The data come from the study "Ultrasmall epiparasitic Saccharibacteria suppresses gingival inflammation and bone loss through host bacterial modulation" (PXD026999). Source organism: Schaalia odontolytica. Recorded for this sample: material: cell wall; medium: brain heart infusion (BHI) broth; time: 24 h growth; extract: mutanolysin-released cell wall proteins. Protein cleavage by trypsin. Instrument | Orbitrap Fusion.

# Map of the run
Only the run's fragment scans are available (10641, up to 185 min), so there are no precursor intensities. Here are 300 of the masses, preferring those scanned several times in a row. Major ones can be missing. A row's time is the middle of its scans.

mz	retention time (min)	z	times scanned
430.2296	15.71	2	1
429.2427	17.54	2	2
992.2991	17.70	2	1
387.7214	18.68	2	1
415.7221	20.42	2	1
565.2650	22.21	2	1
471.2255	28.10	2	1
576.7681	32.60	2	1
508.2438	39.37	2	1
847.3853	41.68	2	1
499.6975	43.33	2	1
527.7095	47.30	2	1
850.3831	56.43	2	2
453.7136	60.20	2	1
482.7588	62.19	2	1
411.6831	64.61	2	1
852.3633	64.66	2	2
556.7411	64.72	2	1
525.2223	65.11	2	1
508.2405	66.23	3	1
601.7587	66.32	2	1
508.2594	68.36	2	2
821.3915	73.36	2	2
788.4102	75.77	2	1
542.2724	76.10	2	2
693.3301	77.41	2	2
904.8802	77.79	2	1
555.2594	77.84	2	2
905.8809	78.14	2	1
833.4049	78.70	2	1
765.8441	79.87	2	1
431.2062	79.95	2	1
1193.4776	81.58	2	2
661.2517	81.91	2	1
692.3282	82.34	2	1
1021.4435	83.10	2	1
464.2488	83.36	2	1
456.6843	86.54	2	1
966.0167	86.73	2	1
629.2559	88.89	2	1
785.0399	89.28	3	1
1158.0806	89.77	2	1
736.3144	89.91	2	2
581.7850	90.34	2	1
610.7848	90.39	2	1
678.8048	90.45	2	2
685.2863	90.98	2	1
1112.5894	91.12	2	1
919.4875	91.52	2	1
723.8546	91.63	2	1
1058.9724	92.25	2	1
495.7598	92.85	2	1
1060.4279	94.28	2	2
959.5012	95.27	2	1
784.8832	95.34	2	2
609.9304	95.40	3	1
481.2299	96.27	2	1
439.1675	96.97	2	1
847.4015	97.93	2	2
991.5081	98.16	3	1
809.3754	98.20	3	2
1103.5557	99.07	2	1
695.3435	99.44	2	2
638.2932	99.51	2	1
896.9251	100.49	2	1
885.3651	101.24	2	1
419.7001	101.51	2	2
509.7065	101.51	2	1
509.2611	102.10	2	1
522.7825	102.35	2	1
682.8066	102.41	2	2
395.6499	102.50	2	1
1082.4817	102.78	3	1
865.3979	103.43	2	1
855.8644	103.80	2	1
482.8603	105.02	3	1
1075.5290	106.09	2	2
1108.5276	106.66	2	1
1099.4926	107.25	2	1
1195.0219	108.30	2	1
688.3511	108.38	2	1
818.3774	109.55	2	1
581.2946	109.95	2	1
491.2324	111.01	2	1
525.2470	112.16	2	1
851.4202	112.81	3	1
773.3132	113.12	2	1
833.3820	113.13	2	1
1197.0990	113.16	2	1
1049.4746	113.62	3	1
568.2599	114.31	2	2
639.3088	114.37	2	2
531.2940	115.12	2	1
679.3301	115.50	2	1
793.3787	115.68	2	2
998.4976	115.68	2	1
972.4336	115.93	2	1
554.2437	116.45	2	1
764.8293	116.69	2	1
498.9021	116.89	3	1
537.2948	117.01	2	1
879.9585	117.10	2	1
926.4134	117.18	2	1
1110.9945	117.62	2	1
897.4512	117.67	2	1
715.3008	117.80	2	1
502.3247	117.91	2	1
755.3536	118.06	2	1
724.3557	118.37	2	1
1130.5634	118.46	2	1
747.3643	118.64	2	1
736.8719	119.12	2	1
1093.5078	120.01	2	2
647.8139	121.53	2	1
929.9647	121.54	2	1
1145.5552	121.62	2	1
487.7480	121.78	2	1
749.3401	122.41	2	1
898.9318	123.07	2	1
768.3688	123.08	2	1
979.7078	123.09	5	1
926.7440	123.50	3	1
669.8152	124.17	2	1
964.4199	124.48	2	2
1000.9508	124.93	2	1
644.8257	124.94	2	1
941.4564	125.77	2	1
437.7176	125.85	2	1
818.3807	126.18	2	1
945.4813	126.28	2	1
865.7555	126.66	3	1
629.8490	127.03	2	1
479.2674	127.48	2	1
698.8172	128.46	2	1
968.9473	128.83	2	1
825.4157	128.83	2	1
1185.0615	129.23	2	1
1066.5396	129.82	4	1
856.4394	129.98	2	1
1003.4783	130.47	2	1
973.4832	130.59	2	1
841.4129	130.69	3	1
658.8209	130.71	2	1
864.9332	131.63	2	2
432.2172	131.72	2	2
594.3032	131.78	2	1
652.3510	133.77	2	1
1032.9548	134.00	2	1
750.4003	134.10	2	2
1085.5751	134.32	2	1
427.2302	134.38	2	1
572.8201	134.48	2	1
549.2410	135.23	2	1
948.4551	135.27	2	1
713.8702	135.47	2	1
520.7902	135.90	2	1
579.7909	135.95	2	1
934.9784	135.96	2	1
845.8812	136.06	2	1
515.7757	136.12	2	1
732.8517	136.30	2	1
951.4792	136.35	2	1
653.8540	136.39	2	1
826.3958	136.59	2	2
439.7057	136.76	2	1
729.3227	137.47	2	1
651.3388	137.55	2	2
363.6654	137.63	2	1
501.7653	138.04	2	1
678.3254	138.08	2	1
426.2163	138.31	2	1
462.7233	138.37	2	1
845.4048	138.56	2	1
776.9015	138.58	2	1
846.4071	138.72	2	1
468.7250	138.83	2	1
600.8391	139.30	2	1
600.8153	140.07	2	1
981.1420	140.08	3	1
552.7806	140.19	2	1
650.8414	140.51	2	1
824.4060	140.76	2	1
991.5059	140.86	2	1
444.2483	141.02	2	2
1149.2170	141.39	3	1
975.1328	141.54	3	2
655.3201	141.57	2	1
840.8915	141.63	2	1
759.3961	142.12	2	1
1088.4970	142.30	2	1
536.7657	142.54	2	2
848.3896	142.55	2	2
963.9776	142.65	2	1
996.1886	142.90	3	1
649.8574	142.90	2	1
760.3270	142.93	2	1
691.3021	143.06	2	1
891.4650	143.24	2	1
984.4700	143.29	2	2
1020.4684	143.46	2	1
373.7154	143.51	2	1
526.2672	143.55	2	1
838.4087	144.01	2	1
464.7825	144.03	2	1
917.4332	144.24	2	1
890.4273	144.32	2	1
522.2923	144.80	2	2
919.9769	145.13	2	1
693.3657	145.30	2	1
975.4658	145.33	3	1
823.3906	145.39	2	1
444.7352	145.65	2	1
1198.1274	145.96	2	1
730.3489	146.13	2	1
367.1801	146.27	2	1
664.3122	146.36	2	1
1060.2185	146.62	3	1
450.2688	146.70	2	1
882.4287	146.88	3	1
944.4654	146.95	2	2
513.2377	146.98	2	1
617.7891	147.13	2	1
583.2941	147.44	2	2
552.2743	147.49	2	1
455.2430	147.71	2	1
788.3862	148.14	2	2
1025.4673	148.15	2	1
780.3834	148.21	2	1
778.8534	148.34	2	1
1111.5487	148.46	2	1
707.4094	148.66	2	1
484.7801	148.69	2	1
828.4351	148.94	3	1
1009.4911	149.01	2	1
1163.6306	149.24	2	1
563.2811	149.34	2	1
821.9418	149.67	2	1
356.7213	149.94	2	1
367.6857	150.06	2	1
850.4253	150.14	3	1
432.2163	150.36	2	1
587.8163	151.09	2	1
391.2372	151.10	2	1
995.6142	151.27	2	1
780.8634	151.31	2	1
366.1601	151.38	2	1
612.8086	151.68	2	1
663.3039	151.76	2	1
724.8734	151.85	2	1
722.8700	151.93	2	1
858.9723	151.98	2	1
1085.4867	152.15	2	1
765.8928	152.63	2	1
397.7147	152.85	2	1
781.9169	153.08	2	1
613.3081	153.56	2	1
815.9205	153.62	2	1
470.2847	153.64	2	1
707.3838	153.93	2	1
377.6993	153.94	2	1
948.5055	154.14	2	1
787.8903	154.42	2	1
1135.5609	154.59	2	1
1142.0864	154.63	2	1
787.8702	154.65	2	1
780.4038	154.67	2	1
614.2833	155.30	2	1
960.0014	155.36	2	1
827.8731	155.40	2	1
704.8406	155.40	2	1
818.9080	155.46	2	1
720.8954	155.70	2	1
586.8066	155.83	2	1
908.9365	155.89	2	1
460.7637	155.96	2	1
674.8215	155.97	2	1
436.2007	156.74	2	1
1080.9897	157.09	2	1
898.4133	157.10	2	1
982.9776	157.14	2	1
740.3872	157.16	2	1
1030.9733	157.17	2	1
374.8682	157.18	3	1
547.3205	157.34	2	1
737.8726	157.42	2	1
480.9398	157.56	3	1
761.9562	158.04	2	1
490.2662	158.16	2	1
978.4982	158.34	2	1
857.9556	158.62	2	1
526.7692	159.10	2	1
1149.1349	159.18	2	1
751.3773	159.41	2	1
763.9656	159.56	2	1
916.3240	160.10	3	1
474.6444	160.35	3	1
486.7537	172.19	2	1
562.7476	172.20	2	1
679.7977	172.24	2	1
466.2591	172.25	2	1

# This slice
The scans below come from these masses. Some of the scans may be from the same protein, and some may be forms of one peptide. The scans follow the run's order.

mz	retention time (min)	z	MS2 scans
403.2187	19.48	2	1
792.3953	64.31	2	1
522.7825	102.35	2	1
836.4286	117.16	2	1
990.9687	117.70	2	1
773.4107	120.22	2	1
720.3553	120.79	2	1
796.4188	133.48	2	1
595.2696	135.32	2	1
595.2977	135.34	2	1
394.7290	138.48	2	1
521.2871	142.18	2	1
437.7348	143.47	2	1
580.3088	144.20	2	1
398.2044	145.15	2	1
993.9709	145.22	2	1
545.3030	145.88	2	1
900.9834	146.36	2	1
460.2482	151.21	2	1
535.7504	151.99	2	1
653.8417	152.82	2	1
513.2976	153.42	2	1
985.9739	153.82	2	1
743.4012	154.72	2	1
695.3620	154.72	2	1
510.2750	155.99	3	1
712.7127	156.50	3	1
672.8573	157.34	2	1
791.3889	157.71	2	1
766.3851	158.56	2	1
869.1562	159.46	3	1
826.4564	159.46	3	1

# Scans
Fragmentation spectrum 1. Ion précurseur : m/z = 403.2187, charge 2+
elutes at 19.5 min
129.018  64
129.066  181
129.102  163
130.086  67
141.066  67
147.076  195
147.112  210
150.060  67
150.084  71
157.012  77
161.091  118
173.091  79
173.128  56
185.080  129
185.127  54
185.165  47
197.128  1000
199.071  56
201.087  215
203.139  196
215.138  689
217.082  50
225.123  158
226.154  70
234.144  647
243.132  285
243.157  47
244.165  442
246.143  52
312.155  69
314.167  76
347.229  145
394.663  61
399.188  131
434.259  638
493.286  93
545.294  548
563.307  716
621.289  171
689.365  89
Interpreted peaks: y1 +K (147.11) | y2 +S (234.14) | y3 +L (347.23) | y4 +S (434.26) | y5 +E (563.31) | b2 +EI (243.13) | y1-H2O (129.10) | y1-NH3 (130.09) | y5-H2O (545.29) | b2-H2O (225.12) | a2 (215.14) | int(ES-H2O) (199.07) | int(ES) (217.08)
What it could be:
#1 EIESLSK	confident
Source protein: Phosphoglycerate kinase (pgk, A0A0V8RR38)

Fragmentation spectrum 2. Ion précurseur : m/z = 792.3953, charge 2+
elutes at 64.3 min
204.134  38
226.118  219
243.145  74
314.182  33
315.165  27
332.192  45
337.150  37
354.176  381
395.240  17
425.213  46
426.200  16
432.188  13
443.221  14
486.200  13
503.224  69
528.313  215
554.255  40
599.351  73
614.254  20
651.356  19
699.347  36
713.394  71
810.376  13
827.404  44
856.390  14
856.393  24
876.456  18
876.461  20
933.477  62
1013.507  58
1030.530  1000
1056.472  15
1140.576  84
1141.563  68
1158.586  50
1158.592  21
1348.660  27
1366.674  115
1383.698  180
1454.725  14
Interpreted peaks: y2 +GK (204.13) | y3 +Q (332.19) | y5 +PV (528.31) | y6 +A (599.35) | y7 +N (713.39) | y8 +Y (876.46) | y9 +G (933.48) | y10 +P (1030.53) | y11 +Q (1158.59) | y13 +PQ (1383.70) | y14 +A (1454.73) | b4 (426.20) | b5 +Q (554.26) | b10 (1056.47) | y3-H2O (314.18) | y3-NH3 (315.17) | y10-NH3 (1013.51) | y11-NH3 (1141.56) | y13-NH3 (1366.67) | int(PQ) (226.12) | int(PQQ) (354.18) | int(APQQ) (425.21) | int(PGYN) (432.19) | int(PGYNA) (503.22)
What it could be:
#1 (ac)-SAPQQPGYNAPVQGK	confident
Source protein: TM2 domain-containing protein (CYJ22_05840, A0A2I1HZN0)

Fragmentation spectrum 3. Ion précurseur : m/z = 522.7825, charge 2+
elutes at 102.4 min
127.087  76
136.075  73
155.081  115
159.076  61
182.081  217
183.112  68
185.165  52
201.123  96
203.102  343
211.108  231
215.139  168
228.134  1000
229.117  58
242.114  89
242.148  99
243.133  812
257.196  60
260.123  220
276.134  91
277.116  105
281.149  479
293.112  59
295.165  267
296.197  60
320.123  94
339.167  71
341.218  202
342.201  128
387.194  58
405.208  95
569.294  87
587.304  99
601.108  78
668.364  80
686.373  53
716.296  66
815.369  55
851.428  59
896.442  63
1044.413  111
Interpreted peaks: y2 +PS (203.10) | y3 +G (260.12) | b2 +VT (201.12) | b6 (587.30) | b7 +V (686.37) | y3-H2O (242.11) | b2-H2O (183.11) | b3-H2O (296.20) | b6-H2O (569.29) | b7-H2O (668.36)
What it could be:
#1 VTLASDVVGPS	confident
Source protein: Phosphoglycerate kinase (pgk, A0A0V8RR38)

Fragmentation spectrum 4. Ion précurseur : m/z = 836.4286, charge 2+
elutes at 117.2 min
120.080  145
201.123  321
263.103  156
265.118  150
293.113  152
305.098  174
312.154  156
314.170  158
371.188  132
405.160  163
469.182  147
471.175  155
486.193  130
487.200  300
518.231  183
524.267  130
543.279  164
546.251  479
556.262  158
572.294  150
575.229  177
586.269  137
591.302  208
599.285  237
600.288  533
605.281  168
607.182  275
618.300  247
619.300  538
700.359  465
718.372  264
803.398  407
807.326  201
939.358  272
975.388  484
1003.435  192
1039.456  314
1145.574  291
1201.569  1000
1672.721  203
Interpreted peaks: y12 (1201.57) | b5 (586.27) | a2 (201.12)
What it could be:
#1 EVLEDLGGSAPRSEGR	possible
Source protein: RNA helicase (APY09_05325, A0A0V8RS62), if the peptide is right

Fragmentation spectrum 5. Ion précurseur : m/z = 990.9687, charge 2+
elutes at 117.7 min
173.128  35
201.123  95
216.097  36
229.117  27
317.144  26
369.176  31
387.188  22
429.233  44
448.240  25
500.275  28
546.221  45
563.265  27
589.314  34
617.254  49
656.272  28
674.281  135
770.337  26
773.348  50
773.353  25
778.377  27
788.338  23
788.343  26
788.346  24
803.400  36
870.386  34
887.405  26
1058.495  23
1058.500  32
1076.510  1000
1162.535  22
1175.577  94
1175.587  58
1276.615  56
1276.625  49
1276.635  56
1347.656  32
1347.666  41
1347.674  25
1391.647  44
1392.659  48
Interpreted peaks: y4 (448.24) | y5 +D (563.27) | y10 (1076.51) | y11 +V (1175.58) | y12 +T (1276.63) | y13 +A (1347.67) | b2 +TN (216.10) | b3 +T (317.14) | y10-H2O (1058.50) | b8-H2O (788.34) | b9-H2O (887.41) | int(TV-CO) (173.13) | int(TV) (201.12) | int(VDAT) (387.19)
What it could be:
#1 TNTSTEATVPTTDVDATEK	probable
Source protein: RNA helicase (APY09_05325, A0A0V8RS62)

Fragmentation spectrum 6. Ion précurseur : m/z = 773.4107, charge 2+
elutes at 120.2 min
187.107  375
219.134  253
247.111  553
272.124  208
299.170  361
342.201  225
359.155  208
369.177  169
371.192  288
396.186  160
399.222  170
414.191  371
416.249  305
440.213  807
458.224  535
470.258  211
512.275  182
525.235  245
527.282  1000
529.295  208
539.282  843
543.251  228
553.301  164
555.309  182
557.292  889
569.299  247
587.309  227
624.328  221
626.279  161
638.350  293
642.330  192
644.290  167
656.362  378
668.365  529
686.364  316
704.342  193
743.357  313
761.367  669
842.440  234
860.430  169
Against scan 3, the neutral mass is about 501.26 Da heavier. Shared peaks include scan 3's b6 and b7. Moved by the same mass: scan 3's y2 to 704.34 (y7 here), y3 to 761.37 (y8 here).
Interpreted peaks: y2 +TV (219.13) | y7 (704.34) | y8 +G (761.37) | y9 +V (860.43) | b6 (587.31) | b7 +V (686.36) | y8-H2O (743.36) | y9-H2O (842.44) | b6-H2O (569.30) | b7-H2O (668.37) | int(DVVG) (371.19)
What it could be:
#1 VTLASDVVGPSATETV	likely
Source protein: Phosphoglycerate kinase (pgk, A0A0V8RR38), if the peptide is right

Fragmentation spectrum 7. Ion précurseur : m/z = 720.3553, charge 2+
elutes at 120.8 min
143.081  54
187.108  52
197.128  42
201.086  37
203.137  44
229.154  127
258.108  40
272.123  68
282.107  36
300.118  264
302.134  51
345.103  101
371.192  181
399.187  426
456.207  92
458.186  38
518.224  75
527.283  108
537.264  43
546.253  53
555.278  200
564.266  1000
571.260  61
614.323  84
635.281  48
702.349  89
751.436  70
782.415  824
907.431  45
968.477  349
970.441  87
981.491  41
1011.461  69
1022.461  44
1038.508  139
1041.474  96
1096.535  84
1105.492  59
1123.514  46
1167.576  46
Interpreted peaks: y5 (614.32) | y7 +PA (782.42) | y9 +GE (968.48) | y10 +Q (1096.54) | y11 +A (1167.58) | b2 +AA (143.08) | b3 +E (272.12)
What it could be:
#1 AAEAQGEPAPDQVR selected as M+1	probable
Source protein: beta-galactosidase (APY09_03700, A0A0V8RZI0)

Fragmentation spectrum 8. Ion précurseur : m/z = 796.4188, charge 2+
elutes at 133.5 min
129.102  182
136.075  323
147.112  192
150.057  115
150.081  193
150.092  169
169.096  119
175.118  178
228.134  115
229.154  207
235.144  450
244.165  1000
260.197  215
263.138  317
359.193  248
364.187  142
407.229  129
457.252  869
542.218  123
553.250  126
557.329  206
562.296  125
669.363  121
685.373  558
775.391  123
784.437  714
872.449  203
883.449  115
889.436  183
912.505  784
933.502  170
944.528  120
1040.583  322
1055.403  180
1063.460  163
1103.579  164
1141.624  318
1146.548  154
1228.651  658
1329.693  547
Interpreted peaks: y1 +K (147.11) | y2 +P (244.17) | y3 +D (359.19) | y5 +VV (557.33) | y8 +QVQ (912.51) | y9 +Q (1040.58) | y10 +T (1141.62) | y11 +S (1228.65) | y12 +T (1329.69) | b2 +VY (263.14) | b3 +T (364.19) | y1-H2O (129.10) | b8-H2O (889.44) | a2 (235.14) | int(QV) (228.13) | Y immonium (136.08)
What it could be:
#1 VYTSTQQVQVVDPK	confident
Source protein: Putative glucose-6-phosphate 1-epimerase (CYJ22_08075, A0A2I1HYK7)

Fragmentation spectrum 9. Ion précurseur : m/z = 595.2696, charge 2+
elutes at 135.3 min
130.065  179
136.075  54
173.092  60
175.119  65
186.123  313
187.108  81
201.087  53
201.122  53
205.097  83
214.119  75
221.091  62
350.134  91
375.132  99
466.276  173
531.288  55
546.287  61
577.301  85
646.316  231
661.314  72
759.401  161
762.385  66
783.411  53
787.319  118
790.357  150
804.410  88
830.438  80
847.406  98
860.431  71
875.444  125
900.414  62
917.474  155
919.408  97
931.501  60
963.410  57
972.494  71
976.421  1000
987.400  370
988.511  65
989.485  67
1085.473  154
Interpreted peaks: y1 +R (175.12) | y4 +EEI (546.29) | y5 +D (661.31) | y6 +E (790.36) | y7 +E (919.41) | y8 +G (976.42) | b2 +NV (214.12) | a2 (186.12)
What it could be:
#1 NVGEEDEEIR	confident
Source protein: beta-galactosidase (APY09_03700, A0A0V8RZI0)

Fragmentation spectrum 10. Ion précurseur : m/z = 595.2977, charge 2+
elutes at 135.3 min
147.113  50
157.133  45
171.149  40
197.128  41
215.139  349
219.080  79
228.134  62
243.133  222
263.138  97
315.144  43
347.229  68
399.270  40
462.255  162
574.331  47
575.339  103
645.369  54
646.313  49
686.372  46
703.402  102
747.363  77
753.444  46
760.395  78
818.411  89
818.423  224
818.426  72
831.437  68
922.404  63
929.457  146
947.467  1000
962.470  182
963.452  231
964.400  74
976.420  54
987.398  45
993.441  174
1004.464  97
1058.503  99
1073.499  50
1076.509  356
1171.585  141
Interpreted peaks: y1 +K (147.11) | y3 +TV (347.23) | y4 +D (462.26) | y5 +I (575.34) | y6 +Q (703.40) | y7 +D (818.43) | y8 +E (947.47) | y9 +E (1076.51) | b2 +LE (243.13) | y6-NH3 (686.37) | y8-H2O (929.46) | y9-H2O (1058.50) | a2 (215.14)
What it could be:
#1 LEEDQIDTVK	probable
Source protein: Phosphoglycerate kinase (pgk, A0A0V8RR38)

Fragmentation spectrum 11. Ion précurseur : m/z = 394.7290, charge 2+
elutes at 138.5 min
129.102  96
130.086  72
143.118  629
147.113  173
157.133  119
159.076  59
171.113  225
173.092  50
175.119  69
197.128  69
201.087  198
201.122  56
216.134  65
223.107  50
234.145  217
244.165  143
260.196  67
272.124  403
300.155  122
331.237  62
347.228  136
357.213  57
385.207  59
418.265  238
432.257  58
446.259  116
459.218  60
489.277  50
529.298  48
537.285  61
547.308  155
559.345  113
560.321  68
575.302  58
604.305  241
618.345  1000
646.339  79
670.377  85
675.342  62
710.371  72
Interpreted peaks: y1 +K (147.11) | y2 +S (234.15) | y3 +L (347.23) | y4 +A (418.27) | y5 +E (547.31) | y6 +A (618.35) | b2 +AV (171.11) | y1-H2O (129.10) | y1-NH3 (130.09) | y2-H2O (216.13) | y4-NH3++ (201.12) | y5-H2O (529.30) | a2 (143.12) | int(AE-CO) (173.09) | int(AE) (201.09) | int(AEA) (272.12) | int(VAE) (300.16) | int(AEAL) (385.21)
What it could be:
#1 AVAEALSK	confident
Source protein: Phosphoglycerate kinase (pgk, A0A0V8RR38)

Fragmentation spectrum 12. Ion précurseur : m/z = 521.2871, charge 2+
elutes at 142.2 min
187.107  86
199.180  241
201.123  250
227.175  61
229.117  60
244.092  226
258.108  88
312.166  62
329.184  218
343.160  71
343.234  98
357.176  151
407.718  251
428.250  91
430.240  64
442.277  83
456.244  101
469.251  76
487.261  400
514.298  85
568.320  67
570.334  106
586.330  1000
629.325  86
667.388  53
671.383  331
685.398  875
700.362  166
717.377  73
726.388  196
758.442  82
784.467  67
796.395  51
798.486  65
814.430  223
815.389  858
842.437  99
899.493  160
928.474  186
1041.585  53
Interpreted peaks: y4 (430.24) | y5 +G (487.26) | y6 +V (586.33) | y7 +V (685.40) | y8 +I (798.49) | b3 +GAD (244.09) | b4 +I (357.18) | b5 +V (456.24) | y3-NH3 (312.17) | y5-H2O (469.25) | y6-H2O (568.32) | y7-H2O (667.39) | a4 (329.18) | a5 (428.25) | int(DI-CO) (201.12) | int(DI) (229.12)
What it could be:
#1 GADIVVGTPGR	probable
Source protein: RNA helicase (APY09_05325, A0A0V8RS62)

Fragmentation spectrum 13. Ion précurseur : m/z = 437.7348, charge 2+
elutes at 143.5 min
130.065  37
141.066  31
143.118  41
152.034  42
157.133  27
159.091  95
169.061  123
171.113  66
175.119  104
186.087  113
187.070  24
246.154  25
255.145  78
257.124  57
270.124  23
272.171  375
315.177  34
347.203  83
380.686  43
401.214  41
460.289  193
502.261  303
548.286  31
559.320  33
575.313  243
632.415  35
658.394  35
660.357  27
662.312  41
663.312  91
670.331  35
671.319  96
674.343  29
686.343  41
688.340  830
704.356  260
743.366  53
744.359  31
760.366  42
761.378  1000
Interpreted peaks: y1 +R (175.12) | y2 +A (246.15) | y3 +T (347.20) | y4 +L (460.29) | y5 +D (575.31) | y6 +E (704.36) | y7 +G (761.38) | b2 +LG (171.11) | y6-H2O (686.34) | y7-H2O (743.37) | a2 (143.12) | int(GE-H2O) (169.06) | int(GE) (187.07)
What it could be:
#1 LGEDLTAR	confident
Source protein: RNA helicase (APY09_05325, A0A0V8RS62)

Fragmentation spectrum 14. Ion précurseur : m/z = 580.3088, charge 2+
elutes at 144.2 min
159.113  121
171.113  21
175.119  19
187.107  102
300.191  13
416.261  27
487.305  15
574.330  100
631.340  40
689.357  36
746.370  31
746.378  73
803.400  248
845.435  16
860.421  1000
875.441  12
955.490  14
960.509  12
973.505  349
Interpreted peaks: y1 +R (175.12) | y4 +AAV (416.26) | y6 +SA (574.33) | y7 +D (689.36) | y8 +G (746.38) | y9 +G (803.40) | y10 +G (860.42) | y11 +I (973.51) | b2 +SV (187.11) | b3 +I (300.19) | y11-H2O (955.49) | a2 (159.11) | int(IG) (171.11)
What it could be:
#1 SVIGGGDSAAAVR	confident
Source protein: Phosphoglycerate kinase (pgk, A0A0V8RR38)

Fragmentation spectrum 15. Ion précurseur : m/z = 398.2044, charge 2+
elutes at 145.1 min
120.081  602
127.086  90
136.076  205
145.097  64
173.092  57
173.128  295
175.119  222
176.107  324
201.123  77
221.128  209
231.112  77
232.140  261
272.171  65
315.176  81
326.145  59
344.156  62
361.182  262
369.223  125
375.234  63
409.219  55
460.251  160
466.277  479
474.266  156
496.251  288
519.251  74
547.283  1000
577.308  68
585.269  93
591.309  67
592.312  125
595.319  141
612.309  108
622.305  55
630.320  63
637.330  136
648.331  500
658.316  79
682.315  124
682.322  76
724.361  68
Interpreted peaks: y1 +R (175.12) | y3 +GE (361.18) | y4 +L (474.27) | y5 +Y (637.33) | y6 +S (724.36) | y3-NH3 (344.16) | Y immonium (136.08)
What it could be:
#1 ASYLGER	confident
Source protein: PTS-dependent dihydroxyacetone kinase, ADP-binding subunit dhaL (dhaL_2, A0A2X0U2W0)

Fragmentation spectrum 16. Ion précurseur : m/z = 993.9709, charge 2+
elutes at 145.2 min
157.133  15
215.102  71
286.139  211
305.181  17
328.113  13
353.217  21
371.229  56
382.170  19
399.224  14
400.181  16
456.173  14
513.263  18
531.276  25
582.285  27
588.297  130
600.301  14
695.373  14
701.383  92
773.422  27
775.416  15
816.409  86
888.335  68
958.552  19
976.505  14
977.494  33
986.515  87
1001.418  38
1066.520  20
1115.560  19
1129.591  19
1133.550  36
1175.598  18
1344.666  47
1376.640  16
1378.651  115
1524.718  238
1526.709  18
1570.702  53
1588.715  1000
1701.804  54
Interpreted peaks: y3 +SAK (305.18) | y5 +PE (531.28) | y6 +G (588.30) | y7 +I (701.38) | y8 +D (816.41) | y10 +GL (986.52) | y11 +M(ox) (1133.55) | y13 +DQ (1376.64) | y15 +PD (1588.72) | y16 +I (1701.80) | b2 +VD (215.10) | b3 +A (286.14) | b4 +I (399.22) | b9 (1001.42) | y5-H2O (513.26) | y15-CH4SO (1524.72) | y15-H2O (1570.70) | a4 (371.23) | int(PDD) (328.11) | int(PDDQ) (456.17)
What it could be:
#1 VDAIPDDQM(ox)GLDIGPESAK	confident
Source protein: Phosphoglycerate kinase (pgk, A0A0V8RR38)

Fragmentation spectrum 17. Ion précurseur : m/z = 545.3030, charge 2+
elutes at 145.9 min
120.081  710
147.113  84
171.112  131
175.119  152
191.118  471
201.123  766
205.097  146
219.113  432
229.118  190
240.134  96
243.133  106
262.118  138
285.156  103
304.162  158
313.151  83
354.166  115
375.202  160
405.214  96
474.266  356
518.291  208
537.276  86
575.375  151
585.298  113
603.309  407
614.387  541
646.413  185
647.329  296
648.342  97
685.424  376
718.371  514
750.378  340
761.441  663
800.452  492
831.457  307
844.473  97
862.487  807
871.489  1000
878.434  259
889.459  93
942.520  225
Interpreted peaks: y1 +K (147.11) | y6 (614.39) | y7 +A (685.42) | y8 +D (800.45) | y9 +A (871.49) | y10 +A (942.52) | b2 +FA (219.11) | a2 (191.12) | int(APA) (240.13) | F immonium (120.08)
What it could be:
#1 FAADAPATVVK	confident
Source protein: Phosphoglycerate kinase (pgk, A0A0V8RR38)

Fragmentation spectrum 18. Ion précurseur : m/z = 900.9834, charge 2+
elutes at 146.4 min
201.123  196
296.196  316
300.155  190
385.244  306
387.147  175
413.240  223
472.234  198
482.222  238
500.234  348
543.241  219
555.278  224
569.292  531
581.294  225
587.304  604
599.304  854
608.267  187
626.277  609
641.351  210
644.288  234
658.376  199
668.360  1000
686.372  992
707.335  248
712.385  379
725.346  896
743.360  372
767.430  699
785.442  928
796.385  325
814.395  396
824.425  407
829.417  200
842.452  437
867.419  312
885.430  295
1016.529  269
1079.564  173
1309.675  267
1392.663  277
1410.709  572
Relative to scan 3, the neutral mass is about 756.40 Da heavier. Shared peaks include that scan's b2, b6 and b7. Moved by the same mass: that scan's y3 to 1016.53 (y11 here).
Interpreted peaks: y11 (1016.53) | b2 +VT (201.12) | b4 +LA (385.24) | b6 +SD (587.30) | b7 +V (686.37) | b8 +V (785.44) | b3-H2O (296.20) | b6-H2O (569.29) | b7-H2O (668.36) | b8-H2O (767.43) | b12-H2O (1079.56) | b14-H2O (1309.68) | b15-H2O (1410.71) | a7 (658.38)
What it could be:
#1 VTLASDVVGPSATETVAAL	probable
Source protein: Phosphoglycerate kinase (pgk, A0A0V8RR38)

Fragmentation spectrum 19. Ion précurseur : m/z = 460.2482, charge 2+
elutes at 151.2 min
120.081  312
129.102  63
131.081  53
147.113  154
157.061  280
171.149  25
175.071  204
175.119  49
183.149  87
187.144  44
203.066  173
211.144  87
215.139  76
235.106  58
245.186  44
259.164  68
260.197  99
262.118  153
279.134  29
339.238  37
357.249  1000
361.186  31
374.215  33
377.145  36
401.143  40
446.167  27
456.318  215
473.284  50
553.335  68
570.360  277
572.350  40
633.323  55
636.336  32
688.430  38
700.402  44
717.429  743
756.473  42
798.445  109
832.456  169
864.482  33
Interpreted peaks: y1 +K (147.11) | y2 +L (260.20) | y3 +P (357.25) | y4 +V (456.32) | y5 +N (570.36) | y6 +F (717.43) | y7 +D (832.46) | b2 +SD (203.07) | y1-H2O (129.10) | y3-H2O (339.24) | y5-NH3 (553.34) | y6-NH3 (700.40) | b4-H2O (446.17) | a2 (175.07) | int(PL-CO) (183.15) | int(PL) (211.14) | int(FN) (262.12) | int(FNV) (361.19) | int(DFN) (377.15) | F immonium (120.08)
What it could be:
#1 SDFNVPLK	confident
Source protein: Phosphoglycerate kinase (pgk, A0A0V8RR38)

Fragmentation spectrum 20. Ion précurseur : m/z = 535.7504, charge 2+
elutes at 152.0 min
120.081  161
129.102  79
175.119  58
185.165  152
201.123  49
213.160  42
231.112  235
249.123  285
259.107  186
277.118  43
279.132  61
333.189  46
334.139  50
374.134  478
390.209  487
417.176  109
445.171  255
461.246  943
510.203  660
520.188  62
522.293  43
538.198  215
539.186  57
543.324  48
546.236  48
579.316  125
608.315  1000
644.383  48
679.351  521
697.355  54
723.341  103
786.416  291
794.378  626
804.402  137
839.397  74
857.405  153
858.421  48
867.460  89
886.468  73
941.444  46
Interpreted peaks: y1 +R (175.12) | y3 +GT (333.19) | y4 +G (390.21) | y5 +A (461.25) | y6 +F (608.32) | y7 +A (679.35) | y8 +D (794.38) | y9 +F (941.44) | b2 +EF (277.12) | b2-H2O (259.11) | b3-H2O (374.13) | b4-H2O (445.17) | a2 (249.12) | int(FDA) (334.14) | F immonium (120.08)
What it could be:
#1 EFDAFAGGTR	confident
Source protein: Phosphoglycerate kinase (pgk, A0A0V8RR38)

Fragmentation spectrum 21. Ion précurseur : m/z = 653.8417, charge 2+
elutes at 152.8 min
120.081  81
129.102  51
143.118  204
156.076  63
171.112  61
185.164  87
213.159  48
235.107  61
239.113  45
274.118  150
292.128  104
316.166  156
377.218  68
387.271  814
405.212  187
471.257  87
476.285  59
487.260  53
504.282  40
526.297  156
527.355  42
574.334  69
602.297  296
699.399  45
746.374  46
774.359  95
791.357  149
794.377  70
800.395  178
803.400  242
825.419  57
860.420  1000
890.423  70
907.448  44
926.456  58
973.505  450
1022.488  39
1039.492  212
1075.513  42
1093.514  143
Against scan 14, the neutral mass is about 147.07 Da heavier. The peaks in common include that scan's y6, y8, y9, y10 and y11.
Interpreted peaks: y6 (574.33) | y8 +GD (746.37) | y9 +G (803.40) | y10 +G (860.42) | y11 +I (973.51) | y11++ (487.26) | b2 +FS (235.11) | b5 +VIG (504.28) | b3-H2O (316.17) | a5 (476.29) | F immonium (120.08)
What it could be:
#1 FSVIGGGDSAAAVR	probable
Source protein: Phosphoglycerate kinase (pgk, A0A0V8RR38)

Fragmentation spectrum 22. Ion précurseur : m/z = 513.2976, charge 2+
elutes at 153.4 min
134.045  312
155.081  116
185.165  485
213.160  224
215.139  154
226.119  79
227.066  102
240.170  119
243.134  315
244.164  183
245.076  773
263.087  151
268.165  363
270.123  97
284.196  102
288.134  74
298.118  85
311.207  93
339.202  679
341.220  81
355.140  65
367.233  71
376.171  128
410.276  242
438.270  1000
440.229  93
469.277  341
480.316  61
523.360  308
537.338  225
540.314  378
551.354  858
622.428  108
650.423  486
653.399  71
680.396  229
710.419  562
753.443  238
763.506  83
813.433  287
Interpreted peaks: y1 +D (134.05) | y2 +E (263.09) | y3 +L (376.17) | y8 (813.43) | b2 +VL (213.16) | b4 +PG (367.23) | b5 +I (480.32) | b6 +A (551.35) | b7 +V (650.42) | b8 +L (763.51) | y2-H2O (245.08) | a2 (185.17) | a6 (523.36) | a7 (622.43) | int(LPG) (268.17) | int(IAV) (284.20) | int(PGIA) (339.20) | int(GIAV) (341.22) | int(PGIAV) (438.27)
What it could be:
#1 VLPGIAVLED	confident
Source protein: Phosphoglycerate kinase (pgk, A0A0V8RR38)

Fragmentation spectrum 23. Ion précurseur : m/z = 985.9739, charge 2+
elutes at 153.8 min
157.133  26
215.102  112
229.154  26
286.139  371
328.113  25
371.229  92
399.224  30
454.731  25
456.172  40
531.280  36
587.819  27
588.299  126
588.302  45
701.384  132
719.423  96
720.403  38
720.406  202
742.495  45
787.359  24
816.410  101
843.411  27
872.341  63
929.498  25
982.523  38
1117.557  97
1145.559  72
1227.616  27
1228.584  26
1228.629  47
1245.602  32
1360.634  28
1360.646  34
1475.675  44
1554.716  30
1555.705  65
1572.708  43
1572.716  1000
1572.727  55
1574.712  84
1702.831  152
Relative to scan 16, the neutral mass is about 15.99 Da lighter. The peaks in common include scan 16's b2, b3, b4, y5, y6, y7 and y8. Moved by the same mass: scan 16's y11 to 1117.56, y13 to 1360.65, y15 to 1572.72.
Interpreted peaks: y5 (531.28) | y6 +G (588.30) | y7 +I (701.38) | y8 +D (816.41) | y9 +L (929.50) | y11 +MG (1117.56) | y12 +Q (1245.60) | y13 +D (1360.65) | y14 +D (1475.68) | y15 +P (1572.72) | y16++ +I (843.41) | b2 +VD (215.10) | b3 +A (286.14) | b4 +I (399.22) | y12-H2O (1227.62) | y12-NH3 (1228.58) | y15-H2O (1554.72) | y15-NH3 (1555.71) | a4 (371.23) | int(PDD) (328.11) | int(PDDQ) (456.17)
What it could be:
#1 VDAIPDDQMGLDIGPESAK	confident
Source protein: Phosphoglycerate kinase (pgk, A0A0V8RR38)

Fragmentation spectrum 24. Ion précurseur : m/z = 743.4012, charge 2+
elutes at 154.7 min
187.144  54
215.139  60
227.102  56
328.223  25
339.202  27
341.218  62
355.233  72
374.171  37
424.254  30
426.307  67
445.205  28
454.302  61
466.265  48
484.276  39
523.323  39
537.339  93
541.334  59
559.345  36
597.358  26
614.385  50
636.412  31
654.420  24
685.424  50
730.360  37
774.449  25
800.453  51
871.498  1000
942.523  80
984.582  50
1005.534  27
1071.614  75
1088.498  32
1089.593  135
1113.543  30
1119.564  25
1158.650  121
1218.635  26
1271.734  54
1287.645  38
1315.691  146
Compared with scan 17, the neutral mass is about 396.20 Da heavier. The peaks in common include scan 17's y6, y7, y8, y9 and y10.
Interpreted peaks: y6 (614.39) | y7 +A (685.42) | y8 +D (800.45) | y9 +A (871.50) | y10 +A (942.52) | y11 +F (1089.59) | y12 +E (1218.64) | y13 +P (1315.69) | y3-NH3 (328.22) | y6-NH3 (597.36) | int(PE) (227.10) | int(PEF) (374.17) | int(APEF) (445.21)
What it could be:
#1 VAPEFAADAPATVVK	confident
Source protein: Phosphoglycerate kinase (pgk, A0A0V8RR38)

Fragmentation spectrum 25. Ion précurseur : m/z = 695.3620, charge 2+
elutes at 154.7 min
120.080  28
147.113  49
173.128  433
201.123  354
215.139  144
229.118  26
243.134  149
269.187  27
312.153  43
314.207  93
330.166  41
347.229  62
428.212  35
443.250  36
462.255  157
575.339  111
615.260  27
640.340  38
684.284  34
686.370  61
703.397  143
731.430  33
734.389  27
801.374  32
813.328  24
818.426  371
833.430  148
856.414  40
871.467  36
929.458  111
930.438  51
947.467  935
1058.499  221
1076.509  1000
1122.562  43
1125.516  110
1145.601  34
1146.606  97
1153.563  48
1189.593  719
Relative to scan 10, this peptide measures about 200.13 Da heavier. The peaks in common include that scan's y1, y3, y4, y5, y6, y7, y8 and y9. Shifted by that mass: that scan's b2 to 443.25 (b4 here).
Interpreted peaks: y1 +K (147.11) | y3 +TV (347.23) | y4 +D (462.26) | y5 +I (575.34) | y6 +Q (703.40) | y7 +D (818.43) | y8 +E (947.47) | y9 +E (1076.51) | y10 +L (1189.59) | b2 +SL (201.12) | b3 +L (314.21) | b4 +E (443.25) | y6-NH3 (686.37) | y8-H2O (929.46) | y8-NH3 (930.44) | y9-H2O (1058.50) | a2 (173.13) | int(LE-CO) (215.14) | int(ID) (229.12) | int(LE) (243.13) | int(IDT-H2O) (312.15) | int(IDT) (330.17)
What it could be:
#1 SLLEEDQIDTVK	confident
Source protein: Phosphoglycerate kinase (pgk, A0A0V8RR38)

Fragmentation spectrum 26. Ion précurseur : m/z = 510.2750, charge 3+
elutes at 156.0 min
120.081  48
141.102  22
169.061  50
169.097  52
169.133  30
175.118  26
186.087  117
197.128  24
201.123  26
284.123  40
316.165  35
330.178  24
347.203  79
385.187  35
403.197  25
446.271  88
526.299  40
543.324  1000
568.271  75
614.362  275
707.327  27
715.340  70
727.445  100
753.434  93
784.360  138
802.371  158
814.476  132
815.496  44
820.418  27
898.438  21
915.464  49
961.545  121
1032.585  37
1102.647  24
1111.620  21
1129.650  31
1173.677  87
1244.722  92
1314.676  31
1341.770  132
Interpreted peaks: y1 +R (175.12) | y3 +AT (347.20) | y4 +V (446.27) | y5 +P (543.32) | y6 +A (614.36) | y7 +L (727.45) | y8 +S (814.48) | y9 +F (961.55) | y10 +A (1032.59) | b2 +GQ (186.09) | b6 (568.27) | b7 +F (715.34) | b8 +S (802.37) | b9 +L (915.46) | y3-NH3 (330.18) | y5-NH3 (526.30) | y11-H2O (1111.62) | b2-NH3 (169.06) | b8-H2O (784.36) | b9-NH3 (898.44) | int(PA-CO) (141.10) | int(PA) (169.10) | int(PV-CO) (169.13) | int(PV) (197.13) | int(SL) (201.12) | int(DPA) (284.12) | int(PAF) (316.17) | int(PAFS) (403.20) | F immonium (120.08)
What it could be:
#1 GQVDPAFSLAPVATR	confident
Source protein: Phosphoglycerate kinase (pgk, A0A0V8RR38)

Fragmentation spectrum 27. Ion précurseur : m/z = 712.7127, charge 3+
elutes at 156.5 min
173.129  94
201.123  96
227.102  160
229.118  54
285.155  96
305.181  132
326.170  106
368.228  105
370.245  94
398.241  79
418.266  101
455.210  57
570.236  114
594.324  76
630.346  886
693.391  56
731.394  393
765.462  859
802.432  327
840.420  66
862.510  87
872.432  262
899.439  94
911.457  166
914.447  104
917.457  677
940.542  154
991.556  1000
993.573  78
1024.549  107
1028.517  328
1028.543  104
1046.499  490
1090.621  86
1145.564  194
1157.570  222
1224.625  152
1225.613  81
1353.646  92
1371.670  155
Interpreted peaks: y3 +TGK (305.18) | y4 +I (418.27) | y6 +PD (630.35) | y7 +T (731.39) | y8 +A (802.43) | y9 +D (917.46) | y10 +E (1046.50) | y11 +V (1145.56) | y13 +PE (1371.67) | b3 +LGN (285.16) | b4 +I (398.24) | b8 (765.46) | b9 +P (862.51) | b10 +E (991.56) | b11 +V (1090.62) | y4-NH3++ (201.12) | y9-H2O (899.44) | y13-H2O (1353.65) | a4 (370.25) | int(PE) (227.10) | int(EV) (229.12) | int(PEV) (326.17) | int(KPAA) (368.23) | int(PEVE) (455.21) | int(PEVED) (570.24)
What it could be:
#1 LGNIKPAAPEVEDATPDITGK	confident
Source protein: RNA helicase (APY09_05325, A0A0V8RS62)

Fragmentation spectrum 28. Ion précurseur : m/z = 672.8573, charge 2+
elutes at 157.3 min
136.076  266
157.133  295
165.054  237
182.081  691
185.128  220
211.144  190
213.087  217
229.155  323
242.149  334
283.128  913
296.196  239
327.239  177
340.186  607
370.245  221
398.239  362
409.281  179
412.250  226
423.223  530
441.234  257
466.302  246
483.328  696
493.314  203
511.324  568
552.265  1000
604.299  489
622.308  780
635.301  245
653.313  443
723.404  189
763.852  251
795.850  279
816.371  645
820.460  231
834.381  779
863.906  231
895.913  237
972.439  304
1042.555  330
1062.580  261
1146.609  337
Interpreted peaks: y1 +Y (182.08) | y2 +T (283.13) | y5 +PLE (622.31) | y7 +PD (834.38) | b2 +AL (185.13) | b3 +G (242.15) | b5 +LG (412.25) | b6 +V (511.32) | b8 +PD (723.40) | b9 +P (820.46) | b11 +LE (1062.58) | y5-H2O (604.30) | y7-H2O (816.37) | b6-H2O (493.31) | a2 (157.13) | a6 (483.33) | int(PL) (211.14) | int(PD) (213.09) | int(PLE) (340.19) | int(PDPL) (423.22) | int(PLET) (441.23) | int(PDPLE) (552.27) | int(PDPLET) (653.31) | Y immonium (136.08)
What it could be:
#1 ALGLGVPDPLETY	confident
Source protein: RNA helicase (APY09_05325, A0A0V8RS62)

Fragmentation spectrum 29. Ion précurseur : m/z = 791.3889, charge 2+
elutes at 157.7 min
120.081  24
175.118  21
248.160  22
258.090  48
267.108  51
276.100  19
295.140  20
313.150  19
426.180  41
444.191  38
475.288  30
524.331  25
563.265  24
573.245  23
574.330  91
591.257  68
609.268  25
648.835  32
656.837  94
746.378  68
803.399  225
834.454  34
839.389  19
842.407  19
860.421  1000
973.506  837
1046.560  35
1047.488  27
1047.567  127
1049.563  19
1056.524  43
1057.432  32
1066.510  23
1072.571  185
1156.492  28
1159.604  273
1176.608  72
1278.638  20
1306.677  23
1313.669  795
Compared with scan 21, this peptide measures about 275.09 Da heavier. The peaks in common include that scan's y6, y8, y9, y10 and y11.
Interpreted peaks: y1 +R (175.12) | y6 (574.33) | y8 +GD (746.38) | y9 +G (803.40) | y10 +G (860.42) | y11 +I (973.51) | y12 +V (1072.57) | y13 +S (1159.60) | y14 +F (1306.68) | b3 +GSM (276.10) | b6 +FSV (609.27) | y10-H2O (842.41) | b3-H2O (258.09) | b6-H2O (591.26) | F immonium (120.08)
What it could be:
#1 GSMFSVIGGGDSAAAVR	confident
Source protein: Phosphoglycerate kinase (pgk, A0A0V8RR38)

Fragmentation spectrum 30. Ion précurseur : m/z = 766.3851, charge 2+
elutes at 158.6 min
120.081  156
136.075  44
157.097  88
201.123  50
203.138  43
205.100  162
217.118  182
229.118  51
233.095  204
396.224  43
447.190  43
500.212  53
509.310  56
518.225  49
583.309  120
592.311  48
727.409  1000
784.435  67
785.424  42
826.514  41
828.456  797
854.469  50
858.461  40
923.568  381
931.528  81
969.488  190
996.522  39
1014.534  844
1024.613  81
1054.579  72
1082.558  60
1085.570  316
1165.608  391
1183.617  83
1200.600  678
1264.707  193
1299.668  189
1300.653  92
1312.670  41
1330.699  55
Interpreted peaks: y7 (727.41) | y8 +T (828.46) | y9 +W (1014.53) | y10 +A (1085.57) | y11 +D (1200.60) | y12 +V (1299.67) | b2 +TM (233.10) | b4 +VD (447.19) | b5 +A (518.23) | y9-H2O (996.52) | b5-H2O (500.21) | a2 (205.10)
What it could be:
#1 TMVDAWTPALEAAR	probable
Source protein: PTS-dependent dihydroxyacetone kinase, ADP-binding subunit dhaL (dhaL_2, A0A2X0U2W0)

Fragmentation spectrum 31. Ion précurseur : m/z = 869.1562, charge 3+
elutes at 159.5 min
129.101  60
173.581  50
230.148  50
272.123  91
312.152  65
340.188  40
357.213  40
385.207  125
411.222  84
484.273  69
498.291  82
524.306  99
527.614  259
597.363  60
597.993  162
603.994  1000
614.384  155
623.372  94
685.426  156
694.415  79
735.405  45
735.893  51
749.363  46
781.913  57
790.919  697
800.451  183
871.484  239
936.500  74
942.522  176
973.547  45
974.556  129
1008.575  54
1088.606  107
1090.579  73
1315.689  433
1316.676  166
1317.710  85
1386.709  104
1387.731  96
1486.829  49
Against scan 24, this peptide measures about 1119.66 Da heavier. Recurring here: scan 24's y6, y7, y8, y9, y10 and y13.
Interpreted peaks: y6 (614.38) | y7 +A (685.43) | y8 +D (800.45) | y9 +A (871.48) | y10 +A (942.52) | y13 +PEF (1315.69) | y14 +A (1386.71) | b3 +GVD (272.12) | b4 +L (385.21) | b5 +V (484.27) | b6 +L (597.36) | b7 +P (694.42) | a2 (129.10) | a4 (357.21) | int(PIDVV) (524.31) | int(PIDVVV) (623.37)
What it could be:
#1 GVDLVLPIDVVVAPEFAADAPATVVK	probable

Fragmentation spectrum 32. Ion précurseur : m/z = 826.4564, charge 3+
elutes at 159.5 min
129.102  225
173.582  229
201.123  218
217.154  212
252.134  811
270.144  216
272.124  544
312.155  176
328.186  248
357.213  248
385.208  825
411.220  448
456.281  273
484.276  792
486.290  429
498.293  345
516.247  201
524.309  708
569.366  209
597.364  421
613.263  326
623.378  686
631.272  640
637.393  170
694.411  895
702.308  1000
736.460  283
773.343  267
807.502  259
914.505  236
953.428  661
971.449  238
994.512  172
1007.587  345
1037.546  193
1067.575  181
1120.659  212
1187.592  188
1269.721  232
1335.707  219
Interpreted peaks: y2 +VV (217.15) | y5 +PAT (486.29) | y12 (1187.59) | b3 +GVD (272.12) | b4 +L (385.21) | b5 +V (484.28) | b6 +L (597.36) | b7 +P (694.41) | b10 +VDV (1007.59) | b11 +I (1120.66) | a2 (129.10) | a4 (357.21) | a5 (456.28) | a6 (569.37) | int(PAT-H2O) (252.13) | int(PAT) (270.14) | int(PVD) (312.16) | int(VDL) (328.19) | int(PVDV) (411.22) | int(PEFAA) (516.25) | int(PVDVI) (524.31) | int(PVDVIV) (623.38) | int(PEFAAD) (631.27)
What it could be:
#1 GVDLVLPVDVIVAPEFAADAPATVV	probable
Source protein: Phosphoglycerate kinase (pgk, A0A0V8RR38)

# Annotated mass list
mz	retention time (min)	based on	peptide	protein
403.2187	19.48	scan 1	EIESLSK	pgk
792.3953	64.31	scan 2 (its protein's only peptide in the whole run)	(ac)-SAPQQPGYNAPVQGK	TM2 domain-containing protein (A0A2I1HZN0) (rests on one peptide)
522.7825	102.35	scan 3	VTLASDVVGPS	pgk
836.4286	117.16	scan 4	EVLEDLGGSAPRSEGR (only a guess)	RNA helicase (A0A0V8RS62), if the peptide is right
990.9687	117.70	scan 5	TNTSTEATVPTTDVDATEK	RNA helicase (A0A0V8RS62)
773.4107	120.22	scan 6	VTLASDVVGPSATETV (uncertain)	pgk, if the peptide is right
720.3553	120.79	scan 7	AAEAQGEPAPDQVR selected as M+1	beta-galactosidase (A0A0V8RZI0)
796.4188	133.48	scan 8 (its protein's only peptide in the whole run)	VYTSTQQVQVVDPK	Putative glucose-6-phosphate 1-epimerase (A0A2I1HYK7) (rests on one peptide)
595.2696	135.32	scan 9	NVGEEDEEIR	beta-galactosidase (A0A0V8RZI0)
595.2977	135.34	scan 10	LEEDQIDTVK	pgk
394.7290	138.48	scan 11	AVAEALSK	pgk
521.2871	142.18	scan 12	GADIVVGTPGR	RNA helicase (A0A0V8RS62)
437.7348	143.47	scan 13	LGEDLTAR	RNA helicase (A0A0V8RS62)
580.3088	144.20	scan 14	SVIGGGDSAAAVR	pgk
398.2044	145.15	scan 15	ASYLGER	PTS-dependent dihydroxyacetone kinase, ADP-binding subunit dhaL (A0A2X0U2W0)
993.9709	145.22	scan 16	VDAIPDDQM(ox)GLDIGPESAK	pgk
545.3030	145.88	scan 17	FAADAPATVVK	pgk
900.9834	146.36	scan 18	VTLASDVVGPSATETVAAL	pgk
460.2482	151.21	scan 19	SDFNVPLK	pgk
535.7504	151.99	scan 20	EFDAFAGGTR	pgk
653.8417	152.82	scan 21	FSVIGGGDSAAAVR	pgk
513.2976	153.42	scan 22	VLPGIAVLED	pgk
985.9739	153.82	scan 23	VDAIPDDQMGLDIGPESAK	pgk
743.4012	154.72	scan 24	VAPEFAADAPATVVK	pgk
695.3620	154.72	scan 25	SLLEEDQIDTVK	pgk
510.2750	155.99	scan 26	GQVDPAFSLAPVATR	pgk
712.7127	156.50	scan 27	LGNIKPAAPEVEDATPDITGK	RNA helicase (A0A0V8RS62)
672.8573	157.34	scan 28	ALGLGVPDPLETY	RNA helicase (A0A0V8RS62)
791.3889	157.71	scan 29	GSMFSVIGGGDSAAAVR	pgk
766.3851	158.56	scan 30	TMVDAWTPALEAAR	PTS-dependent dihydroxyacetone kinase, ADP-binding subunit dhaL (A0A2X0U2W0)
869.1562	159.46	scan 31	GVDLVLPIDVVVAPEFAADAPATVVK	-
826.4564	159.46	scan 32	GVDLVLPVDVIVAPEFAADAPATVV	pgk

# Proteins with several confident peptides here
- Scans 1, 3, 10, 11, 14, 16, 17, 18, 19, 20, 21, 22, 23, 24, 25, 26, 29 and 32: 17 peptides of Phosphoglycerate kinase (pgk, A0A0V8RR38). These scans cover residues 19-26, 64-78, 87-105, 177-183, 239-250, 260-304, 326-360 and 387-396 of its 396 residues. Scan 6 may belong here too.
- Scans 5, 12, 13, 27 and 28: 5 peptides of RNA helicase (APY09_05325, A0A0V8RS62). These scans cover residues 2-20, 36-56, 191-201, 330-337 and 432-444 of its 588 residues. Scan 4 may belong here too.
- Scans 7 and 9: 2 peptides of beta-galactosidase (APY09_03700, A0A0V8RZI0). These scans cover residues 88-101 and 407-416 of its 539 residues.
- Scans 15 and 30: 2 peptides of PTS-dependent dihydroxyacetone kinase, ADP-binding subunit dhaL (dhaL_2, A0A2X0U2W0). These scans cover residues 128-141 and 178-184 of its 213 residues.